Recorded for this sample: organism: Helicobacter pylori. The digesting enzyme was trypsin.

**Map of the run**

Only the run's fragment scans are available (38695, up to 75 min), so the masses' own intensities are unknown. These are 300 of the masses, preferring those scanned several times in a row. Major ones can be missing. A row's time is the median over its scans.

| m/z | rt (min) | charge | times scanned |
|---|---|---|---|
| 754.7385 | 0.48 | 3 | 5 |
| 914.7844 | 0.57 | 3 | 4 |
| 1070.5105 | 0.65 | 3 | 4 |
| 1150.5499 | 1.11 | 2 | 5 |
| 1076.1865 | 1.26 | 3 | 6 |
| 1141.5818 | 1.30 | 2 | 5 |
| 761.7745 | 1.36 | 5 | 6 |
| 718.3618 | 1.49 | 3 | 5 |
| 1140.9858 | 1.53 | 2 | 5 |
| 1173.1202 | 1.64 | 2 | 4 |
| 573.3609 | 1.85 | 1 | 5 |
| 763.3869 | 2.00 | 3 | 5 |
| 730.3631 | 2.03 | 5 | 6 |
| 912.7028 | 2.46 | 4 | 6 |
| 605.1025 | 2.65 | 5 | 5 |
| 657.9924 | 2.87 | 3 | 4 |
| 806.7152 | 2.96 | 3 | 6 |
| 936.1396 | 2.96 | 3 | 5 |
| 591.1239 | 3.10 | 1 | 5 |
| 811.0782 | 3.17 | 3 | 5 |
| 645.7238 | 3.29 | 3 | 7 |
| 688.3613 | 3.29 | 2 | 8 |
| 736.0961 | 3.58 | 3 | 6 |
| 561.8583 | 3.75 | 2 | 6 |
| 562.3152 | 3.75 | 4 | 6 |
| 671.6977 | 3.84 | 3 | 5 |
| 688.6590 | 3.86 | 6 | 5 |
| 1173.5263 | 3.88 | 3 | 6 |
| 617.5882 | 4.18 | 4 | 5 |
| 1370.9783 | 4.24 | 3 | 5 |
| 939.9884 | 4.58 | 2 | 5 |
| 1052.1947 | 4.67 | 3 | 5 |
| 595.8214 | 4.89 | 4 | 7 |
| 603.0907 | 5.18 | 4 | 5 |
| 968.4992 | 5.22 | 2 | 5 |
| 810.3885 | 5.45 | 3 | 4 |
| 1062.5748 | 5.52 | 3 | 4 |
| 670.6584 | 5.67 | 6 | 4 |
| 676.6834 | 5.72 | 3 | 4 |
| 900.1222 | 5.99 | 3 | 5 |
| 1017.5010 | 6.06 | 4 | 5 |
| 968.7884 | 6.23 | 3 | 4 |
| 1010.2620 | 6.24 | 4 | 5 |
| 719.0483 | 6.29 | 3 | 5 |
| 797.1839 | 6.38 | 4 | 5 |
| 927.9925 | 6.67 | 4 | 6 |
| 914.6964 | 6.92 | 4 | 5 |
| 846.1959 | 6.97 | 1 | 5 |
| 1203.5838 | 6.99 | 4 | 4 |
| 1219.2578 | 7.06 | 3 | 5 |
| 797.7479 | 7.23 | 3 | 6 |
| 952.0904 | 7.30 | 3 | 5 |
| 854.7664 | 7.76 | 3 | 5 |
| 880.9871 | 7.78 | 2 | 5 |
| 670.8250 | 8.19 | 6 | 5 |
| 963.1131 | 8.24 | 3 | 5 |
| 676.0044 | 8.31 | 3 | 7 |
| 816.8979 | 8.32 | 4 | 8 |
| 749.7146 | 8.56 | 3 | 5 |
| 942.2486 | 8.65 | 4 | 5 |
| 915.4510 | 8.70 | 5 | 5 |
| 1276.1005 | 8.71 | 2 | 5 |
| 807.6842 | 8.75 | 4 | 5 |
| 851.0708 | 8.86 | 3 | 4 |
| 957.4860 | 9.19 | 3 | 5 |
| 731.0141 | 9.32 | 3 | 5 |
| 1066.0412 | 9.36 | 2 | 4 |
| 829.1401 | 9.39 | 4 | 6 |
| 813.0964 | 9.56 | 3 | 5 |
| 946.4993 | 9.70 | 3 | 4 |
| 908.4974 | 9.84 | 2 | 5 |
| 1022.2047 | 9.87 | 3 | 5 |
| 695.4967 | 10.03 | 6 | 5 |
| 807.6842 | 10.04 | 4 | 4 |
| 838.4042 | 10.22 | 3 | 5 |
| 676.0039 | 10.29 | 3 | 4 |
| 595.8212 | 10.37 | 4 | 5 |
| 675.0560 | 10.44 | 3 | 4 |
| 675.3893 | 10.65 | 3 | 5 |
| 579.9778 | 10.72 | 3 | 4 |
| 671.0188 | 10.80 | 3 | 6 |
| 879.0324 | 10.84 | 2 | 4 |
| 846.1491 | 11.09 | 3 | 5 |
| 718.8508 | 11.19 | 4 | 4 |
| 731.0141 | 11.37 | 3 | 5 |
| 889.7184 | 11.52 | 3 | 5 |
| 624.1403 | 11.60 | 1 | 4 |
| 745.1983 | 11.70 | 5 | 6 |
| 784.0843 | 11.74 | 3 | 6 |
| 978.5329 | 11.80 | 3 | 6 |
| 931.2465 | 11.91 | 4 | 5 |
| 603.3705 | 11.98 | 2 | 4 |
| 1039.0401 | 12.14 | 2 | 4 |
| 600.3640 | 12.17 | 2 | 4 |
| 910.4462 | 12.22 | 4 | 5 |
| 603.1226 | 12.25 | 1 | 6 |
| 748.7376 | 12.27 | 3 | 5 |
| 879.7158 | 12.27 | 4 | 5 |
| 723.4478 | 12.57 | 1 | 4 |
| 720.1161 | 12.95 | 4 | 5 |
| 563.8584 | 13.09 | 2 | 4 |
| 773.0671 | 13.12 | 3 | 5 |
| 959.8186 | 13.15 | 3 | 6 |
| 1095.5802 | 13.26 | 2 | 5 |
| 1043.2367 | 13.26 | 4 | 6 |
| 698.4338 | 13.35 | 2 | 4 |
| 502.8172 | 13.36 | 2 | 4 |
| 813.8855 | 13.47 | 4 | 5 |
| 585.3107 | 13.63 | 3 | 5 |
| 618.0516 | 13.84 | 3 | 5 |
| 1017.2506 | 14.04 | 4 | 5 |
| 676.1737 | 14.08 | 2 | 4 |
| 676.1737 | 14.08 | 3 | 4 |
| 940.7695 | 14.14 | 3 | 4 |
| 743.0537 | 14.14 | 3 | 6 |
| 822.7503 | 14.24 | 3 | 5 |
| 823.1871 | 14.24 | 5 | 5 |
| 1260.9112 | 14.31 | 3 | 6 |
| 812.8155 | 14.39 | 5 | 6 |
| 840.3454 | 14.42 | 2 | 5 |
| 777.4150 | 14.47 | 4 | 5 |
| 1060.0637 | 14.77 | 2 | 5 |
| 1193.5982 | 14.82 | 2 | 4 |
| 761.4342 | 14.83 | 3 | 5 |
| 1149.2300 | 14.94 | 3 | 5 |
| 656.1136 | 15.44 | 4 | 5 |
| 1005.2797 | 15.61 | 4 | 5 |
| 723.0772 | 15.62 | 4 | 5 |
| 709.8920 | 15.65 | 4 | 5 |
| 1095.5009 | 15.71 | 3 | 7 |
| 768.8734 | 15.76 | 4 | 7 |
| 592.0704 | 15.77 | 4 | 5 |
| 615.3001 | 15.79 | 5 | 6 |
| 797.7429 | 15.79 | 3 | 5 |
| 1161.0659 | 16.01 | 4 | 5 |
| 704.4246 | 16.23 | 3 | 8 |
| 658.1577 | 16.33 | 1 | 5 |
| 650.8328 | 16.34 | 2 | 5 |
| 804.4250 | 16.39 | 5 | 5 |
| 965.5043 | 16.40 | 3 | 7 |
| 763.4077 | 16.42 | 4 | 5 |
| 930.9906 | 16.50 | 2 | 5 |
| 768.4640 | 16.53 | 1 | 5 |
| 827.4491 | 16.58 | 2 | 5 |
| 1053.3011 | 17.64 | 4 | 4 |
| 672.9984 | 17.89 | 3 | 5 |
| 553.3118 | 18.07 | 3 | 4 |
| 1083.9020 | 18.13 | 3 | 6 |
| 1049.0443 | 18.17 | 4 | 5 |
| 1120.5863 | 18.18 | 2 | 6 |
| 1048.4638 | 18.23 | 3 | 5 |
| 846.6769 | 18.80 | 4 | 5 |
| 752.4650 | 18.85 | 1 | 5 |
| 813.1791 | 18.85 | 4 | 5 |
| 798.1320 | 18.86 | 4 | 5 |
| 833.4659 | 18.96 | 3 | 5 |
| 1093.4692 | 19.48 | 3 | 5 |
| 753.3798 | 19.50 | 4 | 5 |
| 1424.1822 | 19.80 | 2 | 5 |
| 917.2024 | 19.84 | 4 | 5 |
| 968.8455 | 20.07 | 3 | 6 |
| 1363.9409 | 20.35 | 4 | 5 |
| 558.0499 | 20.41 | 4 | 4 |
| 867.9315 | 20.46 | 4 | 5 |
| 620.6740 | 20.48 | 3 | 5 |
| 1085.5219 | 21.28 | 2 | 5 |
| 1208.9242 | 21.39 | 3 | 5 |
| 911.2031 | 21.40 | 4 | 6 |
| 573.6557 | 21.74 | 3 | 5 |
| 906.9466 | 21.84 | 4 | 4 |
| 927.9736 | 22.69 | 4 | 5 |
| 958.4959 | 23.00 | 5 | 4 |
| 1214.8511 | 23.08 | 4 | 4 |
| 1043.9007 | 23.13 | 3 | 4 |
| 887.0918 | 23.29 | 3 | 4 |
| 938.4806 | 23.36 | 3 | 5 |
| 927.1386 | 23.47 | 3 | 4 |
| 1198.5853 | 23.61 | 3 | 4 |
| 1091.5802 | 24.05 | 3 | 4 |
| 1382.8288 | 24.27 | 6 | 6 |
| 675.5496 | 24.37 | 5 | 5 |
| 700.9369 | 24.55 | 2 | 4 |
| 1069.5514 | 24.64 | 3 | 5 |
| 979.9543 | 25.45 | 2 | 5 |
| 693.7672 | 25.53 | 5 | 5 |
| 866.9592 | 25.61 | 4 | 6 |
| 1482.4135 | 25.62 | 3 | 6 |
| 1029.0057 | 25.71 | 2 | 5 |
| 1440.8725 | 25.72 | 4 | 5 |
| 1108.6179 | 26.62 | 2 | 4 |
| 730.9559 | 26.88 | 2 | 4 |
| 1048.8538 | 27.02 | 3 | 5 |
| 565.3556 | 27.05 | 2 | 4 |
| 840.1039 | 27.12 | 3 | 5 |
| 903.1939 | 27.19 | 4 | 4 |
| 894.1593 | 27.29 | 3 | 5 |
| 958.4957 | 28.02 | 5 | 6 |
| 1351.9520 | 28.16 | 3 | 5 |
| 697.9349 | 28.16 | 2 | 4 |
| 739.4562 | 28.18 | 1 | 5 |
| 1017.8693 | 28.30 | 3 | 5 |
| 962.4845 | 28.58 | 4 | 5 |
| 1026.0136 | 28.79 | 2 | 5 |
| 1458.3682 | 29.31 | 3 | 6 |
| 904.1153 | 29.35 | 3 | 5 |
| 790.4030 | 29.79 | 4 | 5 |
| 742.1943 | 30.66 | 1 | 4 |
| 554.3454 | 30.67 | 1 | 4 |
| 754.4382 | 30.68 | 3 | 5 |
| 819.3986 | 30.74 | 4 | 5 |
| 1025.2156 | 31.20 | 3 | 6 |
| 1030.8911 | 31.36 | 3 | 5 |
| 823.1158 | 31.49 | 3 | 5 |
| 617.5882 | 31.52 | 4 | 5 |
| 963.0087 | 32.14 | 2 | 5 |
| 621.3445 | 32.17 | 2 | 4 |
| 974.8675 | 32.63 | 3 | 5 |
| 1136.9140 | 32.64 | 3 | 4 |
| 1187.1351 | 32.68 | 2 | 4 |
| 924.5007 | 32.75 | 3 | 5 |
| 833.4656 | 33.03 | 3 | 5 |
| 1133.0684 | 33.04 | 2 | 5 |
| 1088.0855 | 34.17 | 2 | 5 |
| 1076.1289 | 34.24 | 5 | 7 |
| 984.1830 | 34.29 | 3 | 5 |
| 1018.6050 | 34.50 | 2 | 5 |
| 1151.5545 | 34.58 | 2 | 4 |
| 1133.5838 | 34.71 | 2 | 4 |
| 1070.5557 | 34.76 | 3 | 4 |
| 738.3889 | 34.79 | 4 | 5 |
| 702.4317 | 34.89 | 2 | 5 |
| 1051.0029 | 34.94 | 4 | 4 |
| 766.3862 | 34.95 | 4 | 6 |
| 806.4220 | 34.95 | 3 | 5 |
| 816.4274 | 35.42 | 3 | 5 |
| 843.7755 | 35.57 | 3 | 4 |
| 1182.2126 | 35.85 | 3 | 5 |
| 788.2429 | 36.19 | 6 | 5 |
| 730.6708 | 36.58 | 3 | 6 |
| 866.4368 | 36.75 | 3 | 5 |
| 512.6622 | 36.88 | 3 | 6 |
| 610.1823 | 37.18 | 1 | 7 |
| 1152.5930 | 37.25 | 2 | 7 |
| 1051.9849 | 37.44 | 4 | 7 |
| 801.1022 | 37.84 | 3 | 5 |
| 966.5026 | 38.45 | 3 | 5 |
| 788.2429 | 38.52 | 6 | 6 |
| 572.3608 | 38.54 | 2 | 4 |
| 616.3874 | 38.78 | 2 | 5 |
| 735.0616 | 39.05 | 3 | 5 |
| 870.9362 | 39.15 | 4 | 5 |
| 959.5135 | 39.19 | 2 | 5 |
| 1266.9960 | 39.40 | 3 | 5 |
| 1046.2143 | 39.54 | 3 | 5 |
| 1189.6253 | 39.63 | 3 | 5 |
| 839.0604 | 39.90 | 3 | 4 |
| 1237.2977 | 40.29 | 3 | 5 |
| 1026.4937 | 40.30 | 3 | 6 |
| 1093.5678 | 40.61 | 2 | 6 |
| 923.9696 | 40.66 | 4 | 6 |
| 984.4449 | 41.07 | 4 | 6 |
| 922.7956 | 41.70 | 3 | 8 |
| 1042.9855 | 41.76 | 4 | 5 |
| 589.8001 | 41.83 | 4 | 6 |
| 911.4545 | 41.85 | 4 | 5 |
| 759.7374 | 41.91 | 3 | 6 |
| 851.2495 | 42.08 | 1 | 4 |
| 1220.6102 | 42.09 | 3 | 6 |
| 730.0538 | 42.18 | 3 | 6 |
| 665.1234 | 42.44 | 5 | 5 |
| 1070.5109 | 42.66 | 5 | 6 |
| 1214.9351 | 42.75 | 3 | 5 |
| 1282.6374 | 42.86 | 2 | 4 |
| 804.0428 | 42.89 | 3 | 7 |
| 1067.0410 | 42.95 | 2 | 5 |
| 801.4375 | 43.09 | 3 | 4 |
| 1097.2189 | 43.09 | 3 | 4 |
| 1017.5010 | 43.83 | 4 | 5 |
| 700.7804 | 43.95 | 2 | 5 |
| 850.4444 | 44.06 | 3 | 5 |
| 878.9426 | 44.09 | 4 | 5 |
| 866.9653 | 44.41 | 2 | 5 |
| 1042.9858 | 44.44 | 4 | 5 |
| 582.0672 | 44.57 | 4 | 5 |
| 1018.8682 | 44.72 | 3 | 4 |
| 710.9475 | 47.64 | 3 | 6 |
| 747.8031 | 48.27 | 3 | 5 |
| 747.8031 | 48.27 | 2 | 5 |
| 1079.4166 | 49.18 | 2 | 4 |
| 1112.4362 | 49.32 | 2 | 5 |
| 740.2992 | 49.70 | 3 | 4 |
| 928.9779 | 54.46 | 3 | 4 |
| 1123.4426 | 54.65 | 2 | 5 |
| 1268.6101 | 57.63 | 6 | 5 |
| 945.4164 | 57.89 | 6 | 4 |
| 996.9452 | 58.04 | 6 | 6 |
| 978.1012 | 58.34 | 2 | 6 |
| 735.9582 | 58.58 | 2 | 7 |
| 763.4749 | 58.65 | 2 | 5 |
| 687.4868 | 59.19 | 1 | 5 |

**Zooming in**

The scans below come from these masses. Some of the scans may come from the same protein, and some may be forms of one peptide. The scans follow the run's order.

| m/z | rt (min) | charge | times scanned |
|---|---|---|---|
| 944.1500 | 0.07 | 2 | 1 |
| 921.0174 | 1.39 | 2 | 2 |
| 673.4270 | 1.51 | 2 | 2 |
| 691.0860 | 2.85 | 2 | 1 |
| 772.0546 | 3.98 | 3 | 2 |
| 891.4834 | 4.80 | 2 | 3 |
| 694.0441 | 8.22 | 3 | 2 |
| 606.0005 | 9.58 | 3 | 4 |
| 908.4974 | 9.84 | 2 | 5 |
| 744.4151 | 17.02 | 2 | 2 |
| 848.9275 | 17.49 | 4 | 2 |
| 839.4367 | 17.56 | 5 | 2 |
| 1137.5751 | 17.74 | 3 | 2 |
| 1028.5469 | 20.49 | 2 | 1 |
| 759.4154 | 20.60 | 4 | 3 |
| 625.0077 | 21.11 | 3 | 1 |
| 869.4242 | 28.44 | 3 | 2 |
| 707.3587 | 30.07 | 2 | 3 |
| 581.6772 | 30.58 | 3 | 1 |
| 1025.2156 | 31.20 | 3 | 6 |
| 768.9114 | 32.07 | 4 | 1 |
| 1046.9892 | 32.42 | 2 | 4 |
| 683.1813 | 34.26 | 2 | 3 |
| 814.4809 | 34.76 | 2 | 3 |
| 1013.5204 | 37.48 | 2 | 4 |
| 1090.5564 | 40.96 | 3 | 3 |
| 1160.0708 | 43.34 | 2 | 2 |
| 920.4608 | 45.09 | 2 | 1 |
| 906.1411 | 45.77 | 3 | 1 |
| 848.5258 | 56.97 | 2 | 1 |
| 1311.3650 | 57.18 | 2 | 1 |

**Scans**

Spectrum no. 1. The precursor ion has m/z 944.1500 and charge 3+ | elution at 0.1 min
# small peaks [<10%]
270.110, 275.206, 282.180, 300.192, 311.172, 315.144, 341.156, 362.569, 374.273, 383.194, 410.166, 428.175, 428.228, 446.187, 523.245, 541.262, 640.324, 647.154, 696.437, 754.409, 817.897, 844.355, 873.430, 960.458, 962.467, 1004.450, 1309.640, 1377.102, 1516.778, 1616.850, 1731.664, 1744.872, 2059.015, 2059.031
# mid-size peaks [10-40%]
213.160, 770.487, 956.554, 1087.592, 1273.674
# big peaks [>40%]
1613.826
Suggested sequence: IVSADATIWQMPGWWMGEPWIVKK picked at isotope +1 (99%)
Peak labels:
- b2, 213.16
- y2, 275.21
- b3-H2O, 282.18
- b3, 300.19
- int(WQ), 315.14
- y3, 374.27
- int(IWQ), 428.23
- int(WQM), 446.19
- b7-H2O, 640.32
- y6, 770.49
- y8, 956.55
- y9, 1087.59
- y10, 1273.67
- y12, 1516.78
- y13, 1613.83
- y14, 1744.87
- y16, 2059.02

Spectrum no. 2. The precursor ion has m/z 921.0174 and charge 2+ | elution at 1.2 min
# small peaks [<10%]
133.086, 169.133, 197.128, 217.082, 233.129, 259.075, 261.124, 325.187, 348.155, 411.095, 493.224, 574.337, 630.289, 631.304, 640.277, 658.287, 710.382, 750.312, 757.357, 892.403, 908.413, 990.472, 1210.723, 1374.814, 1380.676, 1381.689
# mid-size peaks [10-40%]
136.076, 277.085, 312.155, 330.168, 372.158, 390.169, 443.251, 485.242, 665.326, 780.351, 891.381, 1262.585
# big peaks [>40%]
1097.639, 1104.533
Suggested sequence: EM(+15.99)LLQIPIALEWLQK (90%)
Peak labels:
- b2-H2O, 259.08
- b2, 277.09
- b3-H2O, 372.16
- b3, 390.17
- b4-H2O, 485.24
- y4, 574.34
- y9, 1097.64
- y10, 1210.72

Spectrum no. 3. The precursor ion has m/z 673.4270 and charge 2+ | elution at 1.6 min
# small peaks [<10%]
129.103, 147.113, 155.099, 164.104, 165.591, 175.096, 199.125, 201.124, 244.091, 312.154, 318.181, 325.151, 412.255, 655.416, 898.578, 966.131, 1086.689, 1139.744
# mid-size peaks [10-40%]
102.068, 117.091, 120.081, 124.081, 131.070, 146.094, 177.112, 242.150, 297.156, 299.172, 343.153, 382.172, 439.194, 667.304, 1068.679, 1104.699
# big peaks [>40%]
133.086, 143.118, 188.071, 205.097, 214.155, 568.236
Suggested sequence: no peptide assigned

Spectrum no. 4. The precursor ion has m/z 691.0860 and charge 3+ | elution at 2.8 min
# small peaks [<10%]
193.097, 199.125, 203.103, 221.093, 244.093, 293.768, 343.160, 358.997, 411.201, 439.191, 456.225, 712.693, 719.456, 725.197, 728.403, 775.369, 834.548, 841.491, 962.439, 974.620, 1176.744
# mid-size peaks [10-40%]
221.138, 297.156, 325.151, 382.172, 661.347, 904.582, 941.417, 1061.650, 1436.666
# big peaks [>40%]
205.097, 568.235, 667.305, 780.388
Suggested sequence: unidentified

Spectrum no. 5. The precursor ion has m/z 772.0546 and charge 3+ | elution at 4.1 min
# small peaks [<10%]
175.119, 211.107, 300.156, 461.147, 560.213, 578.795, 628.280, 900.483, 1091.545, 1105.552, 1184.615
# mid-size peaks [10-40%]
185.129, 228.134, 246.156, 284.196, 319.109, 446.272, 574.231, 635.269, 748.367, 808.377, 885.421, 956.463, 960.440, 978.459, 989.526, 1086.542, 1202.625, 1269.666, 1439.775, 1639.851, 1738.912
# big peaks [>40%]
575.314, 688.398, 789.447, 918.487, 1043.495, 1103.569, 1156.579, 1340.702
Suggested sequence: LAVFDFDSTLVDAETIESLAR picked at isotope +2 (90%)
Peak labels:
- y1, 175.12
- b2, 185.13
- y2, 246.16
- b3, 284.20
- y4, 446.27
- y5, 575.31
- y6, 688.40
- y7, 789.45
- y8-H2O, 900.48
- y8, 918.49
- b9-H2O, 978.46
- y9, 989.53
- y10-H2O, 1086.54
- b10-H2O, 1091.55
- p²⁺, 1156.58

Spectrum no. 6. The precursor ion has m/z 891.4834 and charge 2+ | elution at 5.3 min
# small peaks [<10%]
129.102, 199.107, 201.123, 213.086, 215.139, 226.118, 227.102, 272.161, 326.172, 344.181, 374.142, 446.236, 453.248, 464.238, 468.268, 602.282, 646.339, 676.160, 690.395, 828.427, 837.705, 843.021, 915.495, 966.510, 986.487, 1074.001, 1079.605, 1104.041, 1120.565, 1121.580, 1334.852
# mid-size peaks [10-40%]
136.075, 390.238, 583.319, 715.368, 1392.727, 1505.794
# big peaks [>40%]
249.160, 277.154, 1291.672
Suggested sequence: YILTPDIFEILSETK (99%)
Peak labels:
- y1-H2O, 129.10
- imm(Y), 136.08
- int(TP), 199.11
- int(LS), 201.12
- int(PD), 213.09
- int(LT), 215.14
- a2, 249.16
- b2, 277.15
- int(PDI), 326.17
- b3, 390.24
- y4, 464.24
- int(PDIFE), 602.28
- y11²⁺, 646.34
- y6, 690.40
- int(PDIFEI), 715.37
- y8, 966.51
- y9, 1079.61
- y11, 1291.67
- y12, 1392.73
- y13, 1505.79

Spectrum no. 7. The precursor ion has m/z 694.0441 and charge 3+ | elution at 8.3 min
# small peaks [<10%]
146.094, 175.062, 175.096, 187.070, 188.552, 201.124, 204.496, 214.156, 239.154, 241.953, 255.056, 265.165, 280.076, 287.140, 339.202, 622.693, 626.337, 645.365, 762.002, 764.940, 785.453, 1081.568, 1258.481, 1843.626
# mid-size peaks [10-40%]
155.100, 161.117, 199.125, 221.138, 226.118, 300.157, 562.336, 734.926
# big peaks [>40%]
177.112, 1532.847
Suggested sequence: ADLFTPQLINEVIGM(+15.99)FKK (90%)
Peak labels:
- b2, 187.07
- b3, 300.16
- int(PQL), 339.20
- y5-CH4SO, 562.34
- y5, 626.34
- y11-H2O²⁺, 645.37
- y9, 1081.57
- y13, 1532.85

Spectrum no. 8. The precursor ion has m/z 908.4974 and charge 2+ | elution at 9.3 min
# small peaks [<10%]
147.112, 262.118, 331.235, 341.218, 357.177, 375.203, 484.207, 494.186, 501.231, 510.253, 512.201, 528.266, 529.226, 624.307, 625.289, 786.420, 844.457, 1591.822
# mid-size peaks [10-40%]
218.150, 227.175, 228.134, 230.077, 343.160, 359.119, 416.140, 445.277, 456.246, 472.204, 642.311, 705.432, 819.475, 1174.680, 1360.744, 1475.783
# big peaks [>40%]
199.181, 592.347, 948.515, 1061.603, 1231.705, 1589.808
Suggested sequence: IINDEGLLENIFNLAK (99%)
Peak labels:
- y1, 147.11
- a2, 199.18
- y2, 218.15
- b2, 227.18
- int(IN), 228.13
- int(ND), 230.08
- int(FN), 262.12
- y3, 331.24
- b3, 341.22
- int(IND), 343.16
- int(LEN), 357.18
- int(NDE), 359.12
- int(NIF), 375.20
- int(NDEG), 416.14
- y4, 445.28
- b4, 456.25
- int(INDE), 472.20
- y5, 592.35
- b6-H2O, 624.31
- b6-NH3, 625.29
- b6, 642.31
- y6, 705.43
- y14-H2O²⁺, 786.42
- y7, 819.48
- y8, 948.52
- y9, 1061.60
- y10, 1174.68
- y11, 1231.71
- y12, 1360.74
- y13, 1475.78
- y14, 1589.81

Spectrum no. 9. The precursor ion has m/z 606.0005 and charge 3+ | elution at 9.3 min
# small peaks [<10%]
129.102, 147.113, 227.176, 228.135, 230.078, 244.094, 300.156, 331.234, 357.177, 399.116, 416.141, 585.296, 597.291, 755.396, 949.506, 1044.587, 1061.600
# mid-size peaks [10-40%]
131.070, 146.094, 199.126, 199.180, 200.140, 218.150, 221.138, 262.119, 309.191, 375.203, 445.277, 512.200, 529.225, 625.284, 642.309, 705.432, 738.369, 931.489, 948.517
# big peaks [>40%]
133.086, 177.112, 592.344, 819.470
The same neutral mass as scan 8, at another charge and at about the same time. Recurring here: scan 8's y2, y3, y4, y5, y6, y7, y8 and y9.
Suggested sequence: IINDEGLLENIFNLAK (99%)
Peak labels:
- y1-H2O, 129.10
- y1, 147.11
- a2, 199.18
- y2-H2O, 200.14
- y2, 218.15
- b2, 227.18
- int(IN), 228.14
- int(ND), 230.08
- int(EN), 244.09
- int(FN), 262.12
- int(EGL), 300.16
- y3, 331.23
- int(LEN), 357.18
- int(NIF), 375.20
- int(NDEG), 416.14
- y4, 445.28
- b5, 585.30
- y5, 592.34
- b6-NH3, 625.28
- b6, 642.31
- y6, 705.43
- b7-NH3, 738.37
- b7, 755.40
- y7, 819.47
- y8-NH3, 931.49
- y8, 948.52
- y9-NH3, 1044.59
- y9, 1061.60

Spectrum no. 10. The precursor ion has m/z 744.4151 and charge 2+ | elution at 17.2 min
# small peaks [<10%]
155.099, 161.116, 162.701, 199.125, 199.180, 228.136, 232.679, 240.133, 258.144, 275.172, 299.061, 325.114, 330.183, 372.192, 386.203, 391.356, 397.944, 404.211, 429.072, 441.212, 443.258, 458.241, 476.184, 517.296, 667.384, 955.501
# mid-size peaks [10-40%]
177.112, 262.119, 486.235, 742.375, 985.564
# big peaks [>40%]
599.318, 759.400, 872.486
Suggested sequence: QLFNLINQLEQK (99%)
Peak labels:
- int(NL), 228.14
- y2-NH3, 258.14
- int(FN), 262.12
- y2, 275.17
- b3-NH3, 372.19
- y3-H2O, 386.20
- y3, 404.21
- b4-NH3, 486.24
- y4, 517.30
- b5-NH3, 599.32
- y6-NH3, 742.38
- y6, 759.40
- y7, 872.49
- y8, 985.56

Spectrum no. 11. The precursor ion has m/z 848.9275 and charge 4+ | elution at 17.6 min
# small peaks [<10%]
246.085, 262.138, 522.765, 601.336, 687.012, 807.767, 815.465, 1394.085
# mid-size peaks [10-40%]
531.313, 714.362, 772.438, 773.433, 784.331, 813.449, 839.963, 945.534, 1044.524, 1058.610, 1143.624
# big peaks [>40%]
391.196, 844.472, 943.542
Suggested sequence: LMNNLQSQC(+57.02)TSNINSITQMASIVALEGLVDK (60%); or other (40%)
Peak labels:
- y2, 262.14
- y5, 531.31
- b6, 714.36
- y7, 773.43
- y8, 844.47
- y9, 943.54

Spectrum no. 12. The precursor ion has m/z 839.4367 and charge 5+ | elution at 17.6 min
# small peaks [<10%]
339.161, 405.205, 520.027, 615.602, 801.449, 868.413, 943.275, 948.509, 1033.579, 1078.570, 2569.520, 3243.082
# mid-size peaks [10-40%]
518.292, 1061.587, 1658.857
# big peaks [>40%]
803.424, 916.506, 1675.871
Suggested sequence: IVGETIYLTAIQEDSHVIAPASTPIDEEGNILGDLIETR (50%); or VVGETIYLTAIQEDSHIIAPASTPIDEEGNILGDLIETR (10%); or other (40%)
More than one sequence is compatible with the scan.
Peak labels, taking the likeliest candidate:
- y3, 405.21
- y4, 518.29
- y7, 803.42
- y8, 916.51
- b10, 1061.59

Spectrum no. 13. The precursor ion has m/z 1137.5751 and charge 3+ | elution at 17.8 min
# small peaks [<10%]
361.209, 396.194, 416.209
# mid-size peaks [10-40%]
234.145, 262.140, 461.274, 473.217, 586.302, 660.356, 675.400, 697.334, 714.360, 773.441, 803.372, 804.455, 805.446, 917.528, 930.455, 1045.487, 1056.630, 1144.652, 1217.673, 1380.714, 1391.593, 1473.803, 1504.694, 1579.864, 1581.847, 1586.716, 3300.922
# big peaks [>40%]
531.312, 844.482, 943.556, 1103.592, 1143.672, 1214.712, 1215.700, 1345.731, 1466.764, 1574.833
Suggested sequence: LMNNLQSQC(+57.02)TSNINSITQM(+15.99)ASIVALEGLVDK picked at isotope +2 (85%); or other (15%)
Peak labels:
- y2, 262.14
- y3, 361.21
- b4, 473.22
- y5, 531.31
- b5, 586.30
- y6, 660.36
- b6-NH3, 697.33
- b6, 714.36
- y7, 773.44
- y8, 844.48
- y9, 943.56
- y10, 1056.63
- y11, 1143.67
- y12, 1214.71
- b12, 1391.59
- b13, 1504.69

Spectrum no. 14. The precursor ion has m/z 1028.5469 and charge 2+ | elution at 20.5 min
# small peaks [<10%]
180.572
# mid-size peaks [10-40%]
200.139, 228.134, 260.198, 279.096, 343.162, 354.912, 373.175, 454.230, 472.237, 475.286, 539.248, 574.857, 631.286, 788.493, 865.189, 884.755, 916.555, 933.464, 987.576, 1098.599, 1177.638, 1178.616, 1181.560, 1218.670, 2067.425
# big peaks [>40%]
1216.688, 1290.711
Suggested sequence: NLDYFLLDDIITTGTTLK (90%)
Peak labels:
- a2, 200.14
- b2, 228.13
- y2, 260.20
- b3, 343.16
- int(LDYF), 539.25
- y11, 1177.64
- y12, 1290.71

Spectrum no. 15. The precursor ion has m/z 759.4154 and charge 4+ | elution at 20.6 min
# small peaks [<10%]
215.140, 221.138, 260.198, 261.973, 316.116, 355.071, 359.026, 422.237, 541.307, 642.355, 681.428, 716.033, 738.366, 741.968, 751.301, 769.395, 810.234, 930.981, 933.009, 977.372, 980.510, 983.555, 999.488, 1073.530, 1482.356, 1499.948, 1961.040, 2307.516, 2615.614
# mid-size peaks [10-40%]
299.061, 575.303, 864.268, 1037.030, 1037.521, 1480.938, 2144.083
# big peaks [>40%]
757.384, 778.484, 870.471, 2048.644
Suggested sequence: SLGQHFLTDESFLDRIVNALPPLNPLK (90%)
Peak labels:
- y2, 260.20
- y6, 681.43
- b13²⁺, 738.37
- y7, 778.48
- b9, 999.49
- b18²⁺, 1037.03
- b19, 2144.08

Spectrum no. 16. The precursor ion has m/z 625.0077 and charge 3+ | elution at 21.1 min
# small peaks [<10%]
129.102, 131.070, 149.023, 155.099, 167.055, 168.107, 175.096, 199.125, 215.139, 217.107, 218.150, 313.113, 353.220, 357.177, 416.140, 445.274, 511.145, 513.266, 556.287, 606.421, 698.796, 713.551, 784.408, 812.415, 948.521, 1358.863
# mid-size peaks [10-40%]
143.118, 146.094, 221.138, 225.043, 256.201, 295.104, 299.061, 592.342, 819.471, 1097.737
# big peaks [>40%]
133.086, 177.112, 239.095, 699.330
Relative to scan 8, this peptide measures about 57.02 Da heavier. The peaks in common include scan 8's y2, y4, y5, y7 and y8. Shifted by that mass: scan 8's b4 to 513.27, b6 to 699.33.
Suggested sequence: (+57.02)-IINDEGLLENIFNLAK (70%); or other (30%)
Peak labels:
- y1-H2O, 129.10
- a1, 143.12
- y2, 218.15
- a2, 256.20
- y6²⁺, 353.22
- int(LEN), 357.18
- int(NDEG), 416.14
- y4, 445.27
- b4, 513.27
- y5, 592.34
- b6, 699.33
- b7, 812.42
- y7, 819.47
- y8, 948.52

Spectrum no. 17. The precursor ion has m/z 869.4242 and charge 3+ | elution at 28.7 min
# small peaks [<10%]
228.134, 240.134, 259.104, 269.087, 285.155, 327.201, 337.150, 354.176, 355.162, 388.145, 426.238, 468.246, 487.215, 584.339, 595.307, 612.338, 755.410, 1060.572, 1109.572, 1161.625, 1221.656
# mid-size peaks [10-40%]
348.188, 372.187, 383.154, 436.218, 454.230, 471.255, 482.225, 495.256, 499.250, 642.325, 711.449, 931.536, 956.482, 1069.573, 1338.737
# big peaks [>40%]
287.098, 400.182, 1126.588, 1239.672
Suggested sequence: (+57.02)-SNEVWEC(+57.02)LQEITEGYPVLLNR (35%); or other (65%)
Peak labels:
- b2, 259.10
- b3, 388.15
- b4, 487.22
- y6, 711.45
- y8, 931.54
- y9, 1060.57
- y10, 1161.63

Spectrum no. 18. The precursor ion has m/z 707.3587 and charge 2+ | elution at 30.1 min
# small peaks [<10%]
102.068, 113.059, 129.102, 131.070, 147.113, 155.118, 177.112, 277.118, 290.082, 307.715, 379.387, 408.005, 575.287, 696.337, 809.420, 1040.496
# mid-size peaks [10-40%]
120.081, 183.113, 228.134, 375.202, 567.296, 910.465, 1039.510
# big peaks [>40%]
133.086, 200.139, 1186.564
Suggested sequence: NLFETIEC(+57.02)FLK (99%)
Peak labels:
- imm(F), 120.08
- y1-H2O, 129.10
- y1, 147.11
- a2, 200.14
- b2, 228.13
- int(FE), 277.12
- int(EC(+57.02)), 290.08
- b3, 375.20
- y4, 567.30
- y5, 696.34
- y6, 809.42
- y7, 910.47
- y8, 1039.51

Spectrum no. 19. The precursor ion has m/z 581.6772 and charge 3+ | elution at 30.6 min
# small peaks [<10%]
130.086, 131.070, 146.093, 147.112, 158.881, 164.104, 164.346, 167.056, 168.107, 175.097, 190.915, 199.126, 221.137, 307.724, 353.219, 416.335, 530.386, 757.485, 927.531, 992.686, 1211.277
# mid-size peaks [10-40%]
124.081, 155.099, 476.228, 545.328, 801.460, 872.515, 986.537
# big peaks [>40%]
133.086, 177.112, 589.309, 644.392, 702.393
Suggested sequence: GRFDIIVANIVADVIK (50%); or GRFDIIVANLVADVIK (50%)
The sequence fits with Ile and with Leu.
Peak labels, taking the likeliest candidate:
- y1-NH3, 130.09
- y1, 147.11
- b4, 476.23
- y5, 545.33
- b5, 589.31
- y6, 644.39
- b6, 702.39
- y7, 757.49
- b7, 801.46
- b9, 986.54

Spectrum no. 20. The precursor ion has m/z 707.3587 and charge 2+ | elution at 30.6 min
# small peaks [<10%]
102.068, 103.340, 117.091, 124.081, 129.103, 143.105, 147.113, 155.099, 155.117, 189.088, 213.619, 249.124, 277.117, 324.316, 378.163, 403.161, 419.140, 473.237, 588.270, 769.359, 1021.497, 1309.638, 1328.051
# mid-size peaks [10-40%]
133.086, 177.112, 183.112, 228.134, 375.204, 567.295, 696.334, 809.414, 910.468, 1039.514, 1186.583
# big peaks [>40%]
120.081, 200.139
The same precursor as scan 18. Shared peaks include scan 18's b2, b3, y1, y4, y5, y6, y7 and y8.
Suggested sequence: NLFETIEC(+57.02)FLK (99%)
Peak labels:
- imm(F), 120.08
- y1-H2O, 129.10
- y1, 147.11
- a2, 200.14
- b2, 228.13
- int(FE-CO), 249.12
- int(FE), 277.12
- b3, 375.20
- int(FET), 378.16
- int(IEC(+57.02)), 403.16
- y4, 567.30
- b5-NH3, 588.27
- y5, 696.33
- y6, 809.41
- y7, 910.47
- y8-H2O, 1021.50
- y8, 1039.51
- y9, 1186.58

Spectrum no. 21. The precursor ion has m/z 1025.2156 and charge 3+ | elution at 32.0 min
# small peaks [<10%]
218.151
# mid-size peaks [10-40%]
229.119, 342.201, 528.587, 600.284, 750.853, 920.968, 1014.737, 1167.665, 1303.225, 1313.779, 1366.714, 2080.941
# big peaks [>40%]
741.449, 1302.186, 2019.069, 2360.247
Suggested sequence: DLLEEIDLITLLQSLKEEVKDTNSDAK picked at isotope +1 (40%); or DLLEEIDLITLLQSLKEEVKDTN(+0.98)SDAK (15%); or other (45%)
The 1 Da shift has two readings: isotope or deamidation.
Peak labels, taking the likeliest candidate:
- y2, 218.15
- b2, 229.12
- b3, 342.20
- b5, 600.28
- y18, 2019.07
- y21, 2360.25

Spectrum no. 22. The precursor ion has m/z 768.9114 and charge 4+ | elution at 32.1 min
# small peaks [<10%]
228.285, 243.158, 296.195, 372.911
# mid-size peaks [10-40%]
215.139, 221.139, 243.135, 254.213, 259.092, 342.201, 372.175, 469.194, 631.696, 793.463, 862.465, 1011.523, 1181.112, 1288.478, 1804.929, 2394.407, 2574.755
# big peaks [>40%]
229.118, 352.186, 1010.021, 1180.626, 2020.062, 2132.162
Suggested sequence: DLLEEIDLITLLQSLKEEVKDTNSDAK (60%); or other (40%)
Peak labels:
- int(IT), 215.14
- b2, 229.12
- int(LE), 243.14
- int(EE), 259.09
- b3, 342.20
- int(LEE), 372.18
- y18²⁺, 1010.02
- y21²⁺, 1180.63
- y16, 1804.93
- y19, 2132.16

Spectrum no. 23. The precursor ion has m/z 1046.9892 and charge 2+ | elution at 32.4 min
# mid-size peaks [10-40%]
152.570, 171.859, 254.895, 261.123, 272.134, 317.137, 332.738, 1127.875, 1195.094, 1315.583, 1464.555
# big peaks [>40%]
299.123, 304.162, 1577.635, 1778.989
Suggested sequence: FVGLVIDEDNQDDLTDER (60%); or other (40%)
Peak labels:
- b3, 304.16
- y12, 1464.56
- y13, 1577.64

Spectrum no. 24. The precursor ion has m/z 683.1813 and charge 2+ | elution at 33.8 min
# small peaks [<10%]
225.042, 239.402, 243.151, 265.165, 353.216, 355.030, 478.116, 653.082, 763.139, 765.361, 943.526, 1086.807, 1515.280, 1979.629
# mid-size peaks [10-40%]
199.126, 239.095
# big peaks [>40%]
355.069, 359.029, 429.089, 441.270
Suggested sequence: not identified

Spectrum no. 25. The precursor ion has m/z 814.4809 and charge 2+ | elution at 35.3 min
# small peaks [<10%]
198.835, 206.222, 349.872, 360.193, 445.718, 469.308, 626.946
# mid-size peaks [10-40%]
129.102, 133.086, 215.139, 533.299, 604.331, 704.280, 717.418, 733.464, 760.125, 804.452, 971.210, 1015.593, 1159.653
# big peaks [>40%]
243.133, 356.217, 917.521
Suggested sequence: IELLELLSLAGSIEK (50%); or IELIELLSLAGSIEK (50%)
The sequence fits with Ile and with Leu.
Peak labels, taking the likeliest candidate:
- y1-H2O, 129.10
- a2, 215.14
- b2, 243.13
- b3, 356.22
- b4, 469.31
- y5, 533.30
- y6, 604.33
- y7, 717.42
- y8, 804.45
- y9, 917.52
- y11, 1159.65

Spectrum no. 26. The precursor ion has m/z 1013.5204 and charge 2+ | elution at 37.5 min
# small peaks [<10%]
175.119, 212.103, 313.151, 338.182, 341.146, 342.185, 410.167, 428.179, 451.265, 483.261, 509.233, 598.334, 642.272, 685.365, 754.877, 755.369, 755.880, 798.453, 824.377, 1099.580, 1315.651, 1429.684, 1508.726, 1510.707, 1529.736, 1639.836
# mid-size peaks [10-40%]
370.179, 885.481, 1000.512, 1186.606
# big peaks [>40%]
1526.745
Suggested sequence: C(+57.02)ILLPNESVDSLSFLYR (99%)
Peak labels:
- y1, 175.12
- int(PN), 212.10
- y2, 338.18
- int(PNE), 341.15
- int(PNES), 428.18
- y3, 451.27
- y4, 598.33
- int(PNESVD), 642.27
- y5, 685.37
- y13-H2O²⁺, 754.88
- y13-NH3²⁺, 755.37
- y6, 798.45
- y7, 885.48
- y8, 1000.51
- y9, 1099.58
- y10, 1186.61
- y11, 1315.65
- y12, 1429.68
- y13-H2O, 1508.73
- y13, 1526.75
- y14, 1639.84

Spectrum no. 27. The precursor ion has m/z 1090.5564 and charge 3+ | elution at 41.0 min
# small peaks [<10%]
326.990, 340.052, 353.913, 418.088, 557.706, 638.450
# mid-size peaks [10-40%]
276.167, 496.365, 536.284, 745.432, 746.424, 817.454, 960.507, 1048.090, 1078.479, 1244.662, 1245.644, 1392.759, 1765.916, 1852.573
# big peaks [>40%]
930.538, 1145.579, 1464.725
Suggested sequence: (+57.02)-HLDIPIAISDATSLTEAGYVGEDVENILTR (25%); or H(+57.02)LDIPIAISDATSLTEAGYVGEDVENILTR (10%); or other (65%)
The fragments leave the site open.
Peak labels, taking the likeliest candidate:
- y2, 276.17
- b4, 536.28
- y6, 745.43
- b6, 746.42
- b7, 817.45
- b8, 930.54
- y10, 1145.58
- y11, 1244.66
- y13, 1464.73

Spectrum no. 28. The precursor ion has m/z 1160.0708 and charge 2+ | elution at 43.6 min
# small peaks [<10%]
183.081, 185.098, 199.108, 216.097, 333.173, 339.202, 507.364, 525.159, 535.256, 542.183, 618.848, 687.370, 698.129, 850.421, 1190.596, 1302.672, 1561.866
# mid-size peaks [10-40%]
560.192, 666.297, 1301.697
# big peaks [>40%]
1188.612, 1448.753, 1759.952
Suggested sequence: DNDNTPTLFLPQIALMAMGEK (90%)
Peak labels:
- int(TP), 199.11
- int(NT), 216.10
- y3, 333.17
- int(LPQ), 339.20
- y5, 535.26
- b5-H2O, 542.18
- b5, 560.19
- y6, 666.30
- y8, 850.42
- y11, 1188.61
- y12, 1301.70
- y13, 1448.75
- y14, 1561.87
- y16, 1759.95

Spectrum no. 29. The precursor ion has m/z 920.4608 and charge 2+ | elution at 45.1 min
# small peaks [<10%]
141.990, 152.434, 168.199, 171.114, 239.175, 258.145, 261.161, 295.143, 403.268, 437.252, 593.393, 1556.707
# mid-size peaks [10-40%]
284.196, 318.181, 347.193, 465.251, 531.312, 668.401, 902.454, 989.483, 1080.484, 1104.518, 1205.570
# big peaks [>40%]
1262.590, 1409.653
Suggested sequence: IGIFFGTDSGNAEAIAEK (99%)
Peak labels:
- b2, 171.11
- y2-H2O, 258.15
- int(IF), 261.16
- b3, 284.20
- int(FF), 295.14
- int(GIF), 318.18
- y3, 347.19
- int(GIFF), 465.25
- y5, 531.31
- y9, 902.45
- y10, 989.48
- y11, 1104.52
- y12, 1205.57
- y13, 1262.59
- y14, 1409.65
- y15, 1556.71

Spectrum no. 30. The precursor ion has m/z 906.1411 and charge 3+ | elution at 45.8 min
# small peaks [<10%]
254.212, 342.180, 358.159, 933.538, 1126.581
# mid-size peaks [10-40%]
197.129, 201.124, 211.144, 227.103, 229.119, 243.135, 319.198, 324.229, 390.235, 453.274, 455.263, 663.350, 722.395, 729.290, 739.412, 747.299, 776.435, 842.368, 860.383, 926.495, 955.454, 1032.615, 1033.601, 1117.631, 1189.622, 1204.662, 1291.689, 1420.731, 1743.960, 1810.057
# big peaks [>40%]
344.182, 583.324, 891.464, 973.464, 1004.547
Suggested sequence: DIEC(+57.02)QTILPLLESSLLDLC(+57.02)LATAK (99%)
Peak labels:
- a2, 201.12
- int(LP), 211.14
- b2, 229.12
- int(IE), 243.14
- y3, 319.20
- int(ILP), 324.23
- b3, 358.16
- y4, 390.24
- int(PLLE), 453.27
- y6, 663.35
- b6-H2O, 729.29
- b6, 747.30
- y7, 776.44
- b7-H2O, 842.37
- b7, 860.38
- y8, 891.46
- b8-H2O, 955.45
- b8, 973.46
- y9, 1004.55
- y10, 1117.63
- y11, 1204.66
- y12, 1291.69
- y13, 1420.73
- y16, 1743.96

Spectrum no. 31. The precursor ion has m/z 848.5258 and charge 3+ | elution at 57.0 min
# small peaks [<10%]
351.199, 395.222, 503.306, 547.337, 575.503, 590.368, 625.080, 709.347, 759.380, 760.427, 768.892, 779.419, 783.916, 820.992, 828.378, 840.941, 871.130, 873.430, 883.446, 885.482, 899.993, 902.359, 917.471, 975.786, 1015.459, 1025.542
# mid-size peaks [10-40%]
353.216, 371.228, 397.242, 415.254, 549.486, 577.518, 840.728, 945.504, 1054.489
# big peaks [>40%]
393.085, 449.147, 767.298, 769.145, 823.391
Suggested sequence: no peptide assigned

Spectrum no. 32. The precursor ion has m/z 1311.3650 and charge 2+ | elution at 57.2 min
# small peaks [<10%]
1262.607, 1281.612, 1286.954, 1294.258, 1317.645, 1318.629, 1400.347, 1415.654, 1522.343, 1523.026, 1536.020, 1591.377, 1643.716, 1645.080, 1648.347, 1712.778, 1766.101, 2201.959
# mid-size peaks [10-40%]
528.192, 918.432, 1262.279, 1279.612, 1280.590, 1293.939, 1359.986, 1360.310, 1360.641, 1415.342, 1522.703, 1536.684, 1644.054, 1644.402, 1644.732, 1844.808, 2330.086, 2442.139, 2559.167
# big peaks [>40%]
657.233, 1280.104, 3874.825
Suggested sequence: no confident match

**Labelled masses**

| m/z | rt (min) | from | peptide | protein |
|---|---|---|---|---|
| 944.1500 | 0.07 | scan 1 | IVSADATIWQMPGWWMGEPWIVKK picked at isotope +1 | NAD(P)H-dependent oxidoreductase (A0A5M8VN75) |
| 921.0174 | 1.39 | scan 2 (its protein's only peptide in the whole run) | EM(+15.99)LLQIPIALEWLQK | polA (rests on one peptide) |
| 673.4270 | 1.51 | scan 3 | unknown | - |
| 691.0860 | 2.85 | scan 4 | unknown | - |
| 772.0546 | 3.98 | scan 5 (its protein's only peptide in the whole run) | LAVFDFDSTLVDAETIESLAR picked at isotope +2 | Phosphoserine phosphatase (A0ABD4B4J6) (rests on one peptide) |
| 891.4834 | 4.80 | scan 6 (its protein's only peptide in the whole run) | YILTPDIFEILSETK | gtaB (rests on one peptide) |
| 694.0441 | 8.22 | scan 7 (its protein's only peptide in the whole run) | ADLFTPQLINEVIGM(+15.99)FKK | nrdB (rests on one peptide) |
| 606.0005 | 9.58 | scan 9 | IINDEGLLENIFNLAK | Type I restriction enzyme endonuclease subunit (A0A496JFZ8) |
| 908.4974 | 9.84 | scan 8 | IINDEGLLENIFNLAK | Type I restriction enzyme endonuclease subunit (A0A496JFZ8) |
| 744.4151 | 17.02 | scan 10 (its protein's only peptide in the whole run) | QLFNLINQLEQK | Uncharacterized protein (A0ABD6QXL6) (rests on one peptide) |
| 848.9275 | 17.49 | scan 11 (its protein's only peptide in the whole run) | LMNNLQSQC(+57.02)TSNINSITQMASIVALEGLVDK (uncertain) | Aminotransferase (A0A2A6XFW0), if the peptide is right (rests on one peptide) |
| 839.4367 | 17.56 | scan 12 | IVGETIYLTAIQEDSHVIAPASTPIDEEGNILGDLIETR (uncertain) | a variant or close relative of rpoBC, if the peptide is right |
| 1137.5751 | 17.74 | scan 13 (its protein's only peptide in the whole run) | LMNNLQSQC(+57.02)TSNINSITQM(+15.99)ASIVALEGLVDK picked at isotope +2 | Aminotransferase (A0A2A6XFW0) (rests on one peptide) |
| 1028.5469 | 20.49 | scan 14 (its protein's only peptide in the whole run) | NLDYFLLDDIITTGTTLK | Amidophosphoribosyltransferase (A0A1A9HEG6) (rests on one peptide) |
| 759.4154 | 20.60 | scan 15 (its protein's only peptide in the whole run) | SLGQHFLTDESFLDRIVNALPPLNPLK | rsmA (rests on one peptide) |
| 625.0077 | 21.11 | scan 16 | (+57.02)-IINDEGLLENIFNLAK (uncertain) | Type I restriction enzyme endonuclease subunit (A0A496JFZ8), if the peptide is right |
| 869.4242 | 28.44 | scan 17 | (+57.02)-SNEVWEC(+57.02)LQEITEGYPVLLNR (only a guess) | rpoBC, if the peptide is right |
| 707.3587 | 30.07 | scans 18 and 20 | NLFETIEC(+57.02)FLK | a variant or close relative of Type I restriction enzyme endonuclease subunit (A0A496JFZ8) |
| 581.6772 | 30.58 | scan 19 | GRFDIIVANIVADVIK (I or L uncertain) | prmA |
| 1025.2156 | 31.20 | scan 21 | DLLEEIDLITLLQSLKEEVKDTNSDAK picked at isotope +1 (only a guess) | rpoBC, if the peptide is right |
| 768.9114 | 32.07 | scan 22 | DLLEEIDLITLLQSLKEEVKDTNSDAK (uncertain) | rpoBC, if the peptide is right |
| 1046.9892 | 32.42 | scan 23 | FVGLVIDEDNQDDLTDER (uncertain) | fldA, if the peptide is right |
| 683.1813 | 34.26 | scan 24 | unknown | - |
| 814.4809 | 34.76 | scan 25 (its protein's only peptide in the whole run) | IELLELLSLAGSIEK (I or L uncertain) | copA (rests on one peptide) |
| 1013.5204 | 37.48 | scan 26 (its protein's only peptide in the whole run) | C(+57.02)ILLPNESVDSLSFLYR | a variant or close relative of NADH-quinone oxidoreductase (A0A438YY51) (rests on one peptide) |
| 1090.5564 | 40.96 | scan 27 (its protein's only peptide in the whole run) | (+57.02)-HLDIPIAISDATSLTEAGYVGEDVENILTR (only a guess) | clpX, if the peptide is right (rests on one peptide) |
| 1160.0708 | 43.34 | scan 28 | DNDNTPTLFLPQIALMAMGEK | Uncharacterized protein (A0A1Q9JBX2) |
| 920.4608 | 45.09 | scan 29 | IGIFFGTDSGNAEAIAEK | fldA |
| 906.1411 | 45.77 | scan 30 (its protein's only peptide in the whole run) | DIEC(+57.02)QTILPLLESSLLDLC(+57.02)LATAK | purD (rests on one peptide) |
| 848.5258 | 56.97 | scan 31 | unknown | - |
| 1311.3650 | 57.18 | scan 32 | unknown | - |

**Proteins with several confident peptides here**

- Scans 8, 9, 18 and 20: 2 peptides of Type I restriction enzyme endonuclease subunit (DD776_00015, A0A496JFZ8) or of its close relatives. Scan 16 may belong here too.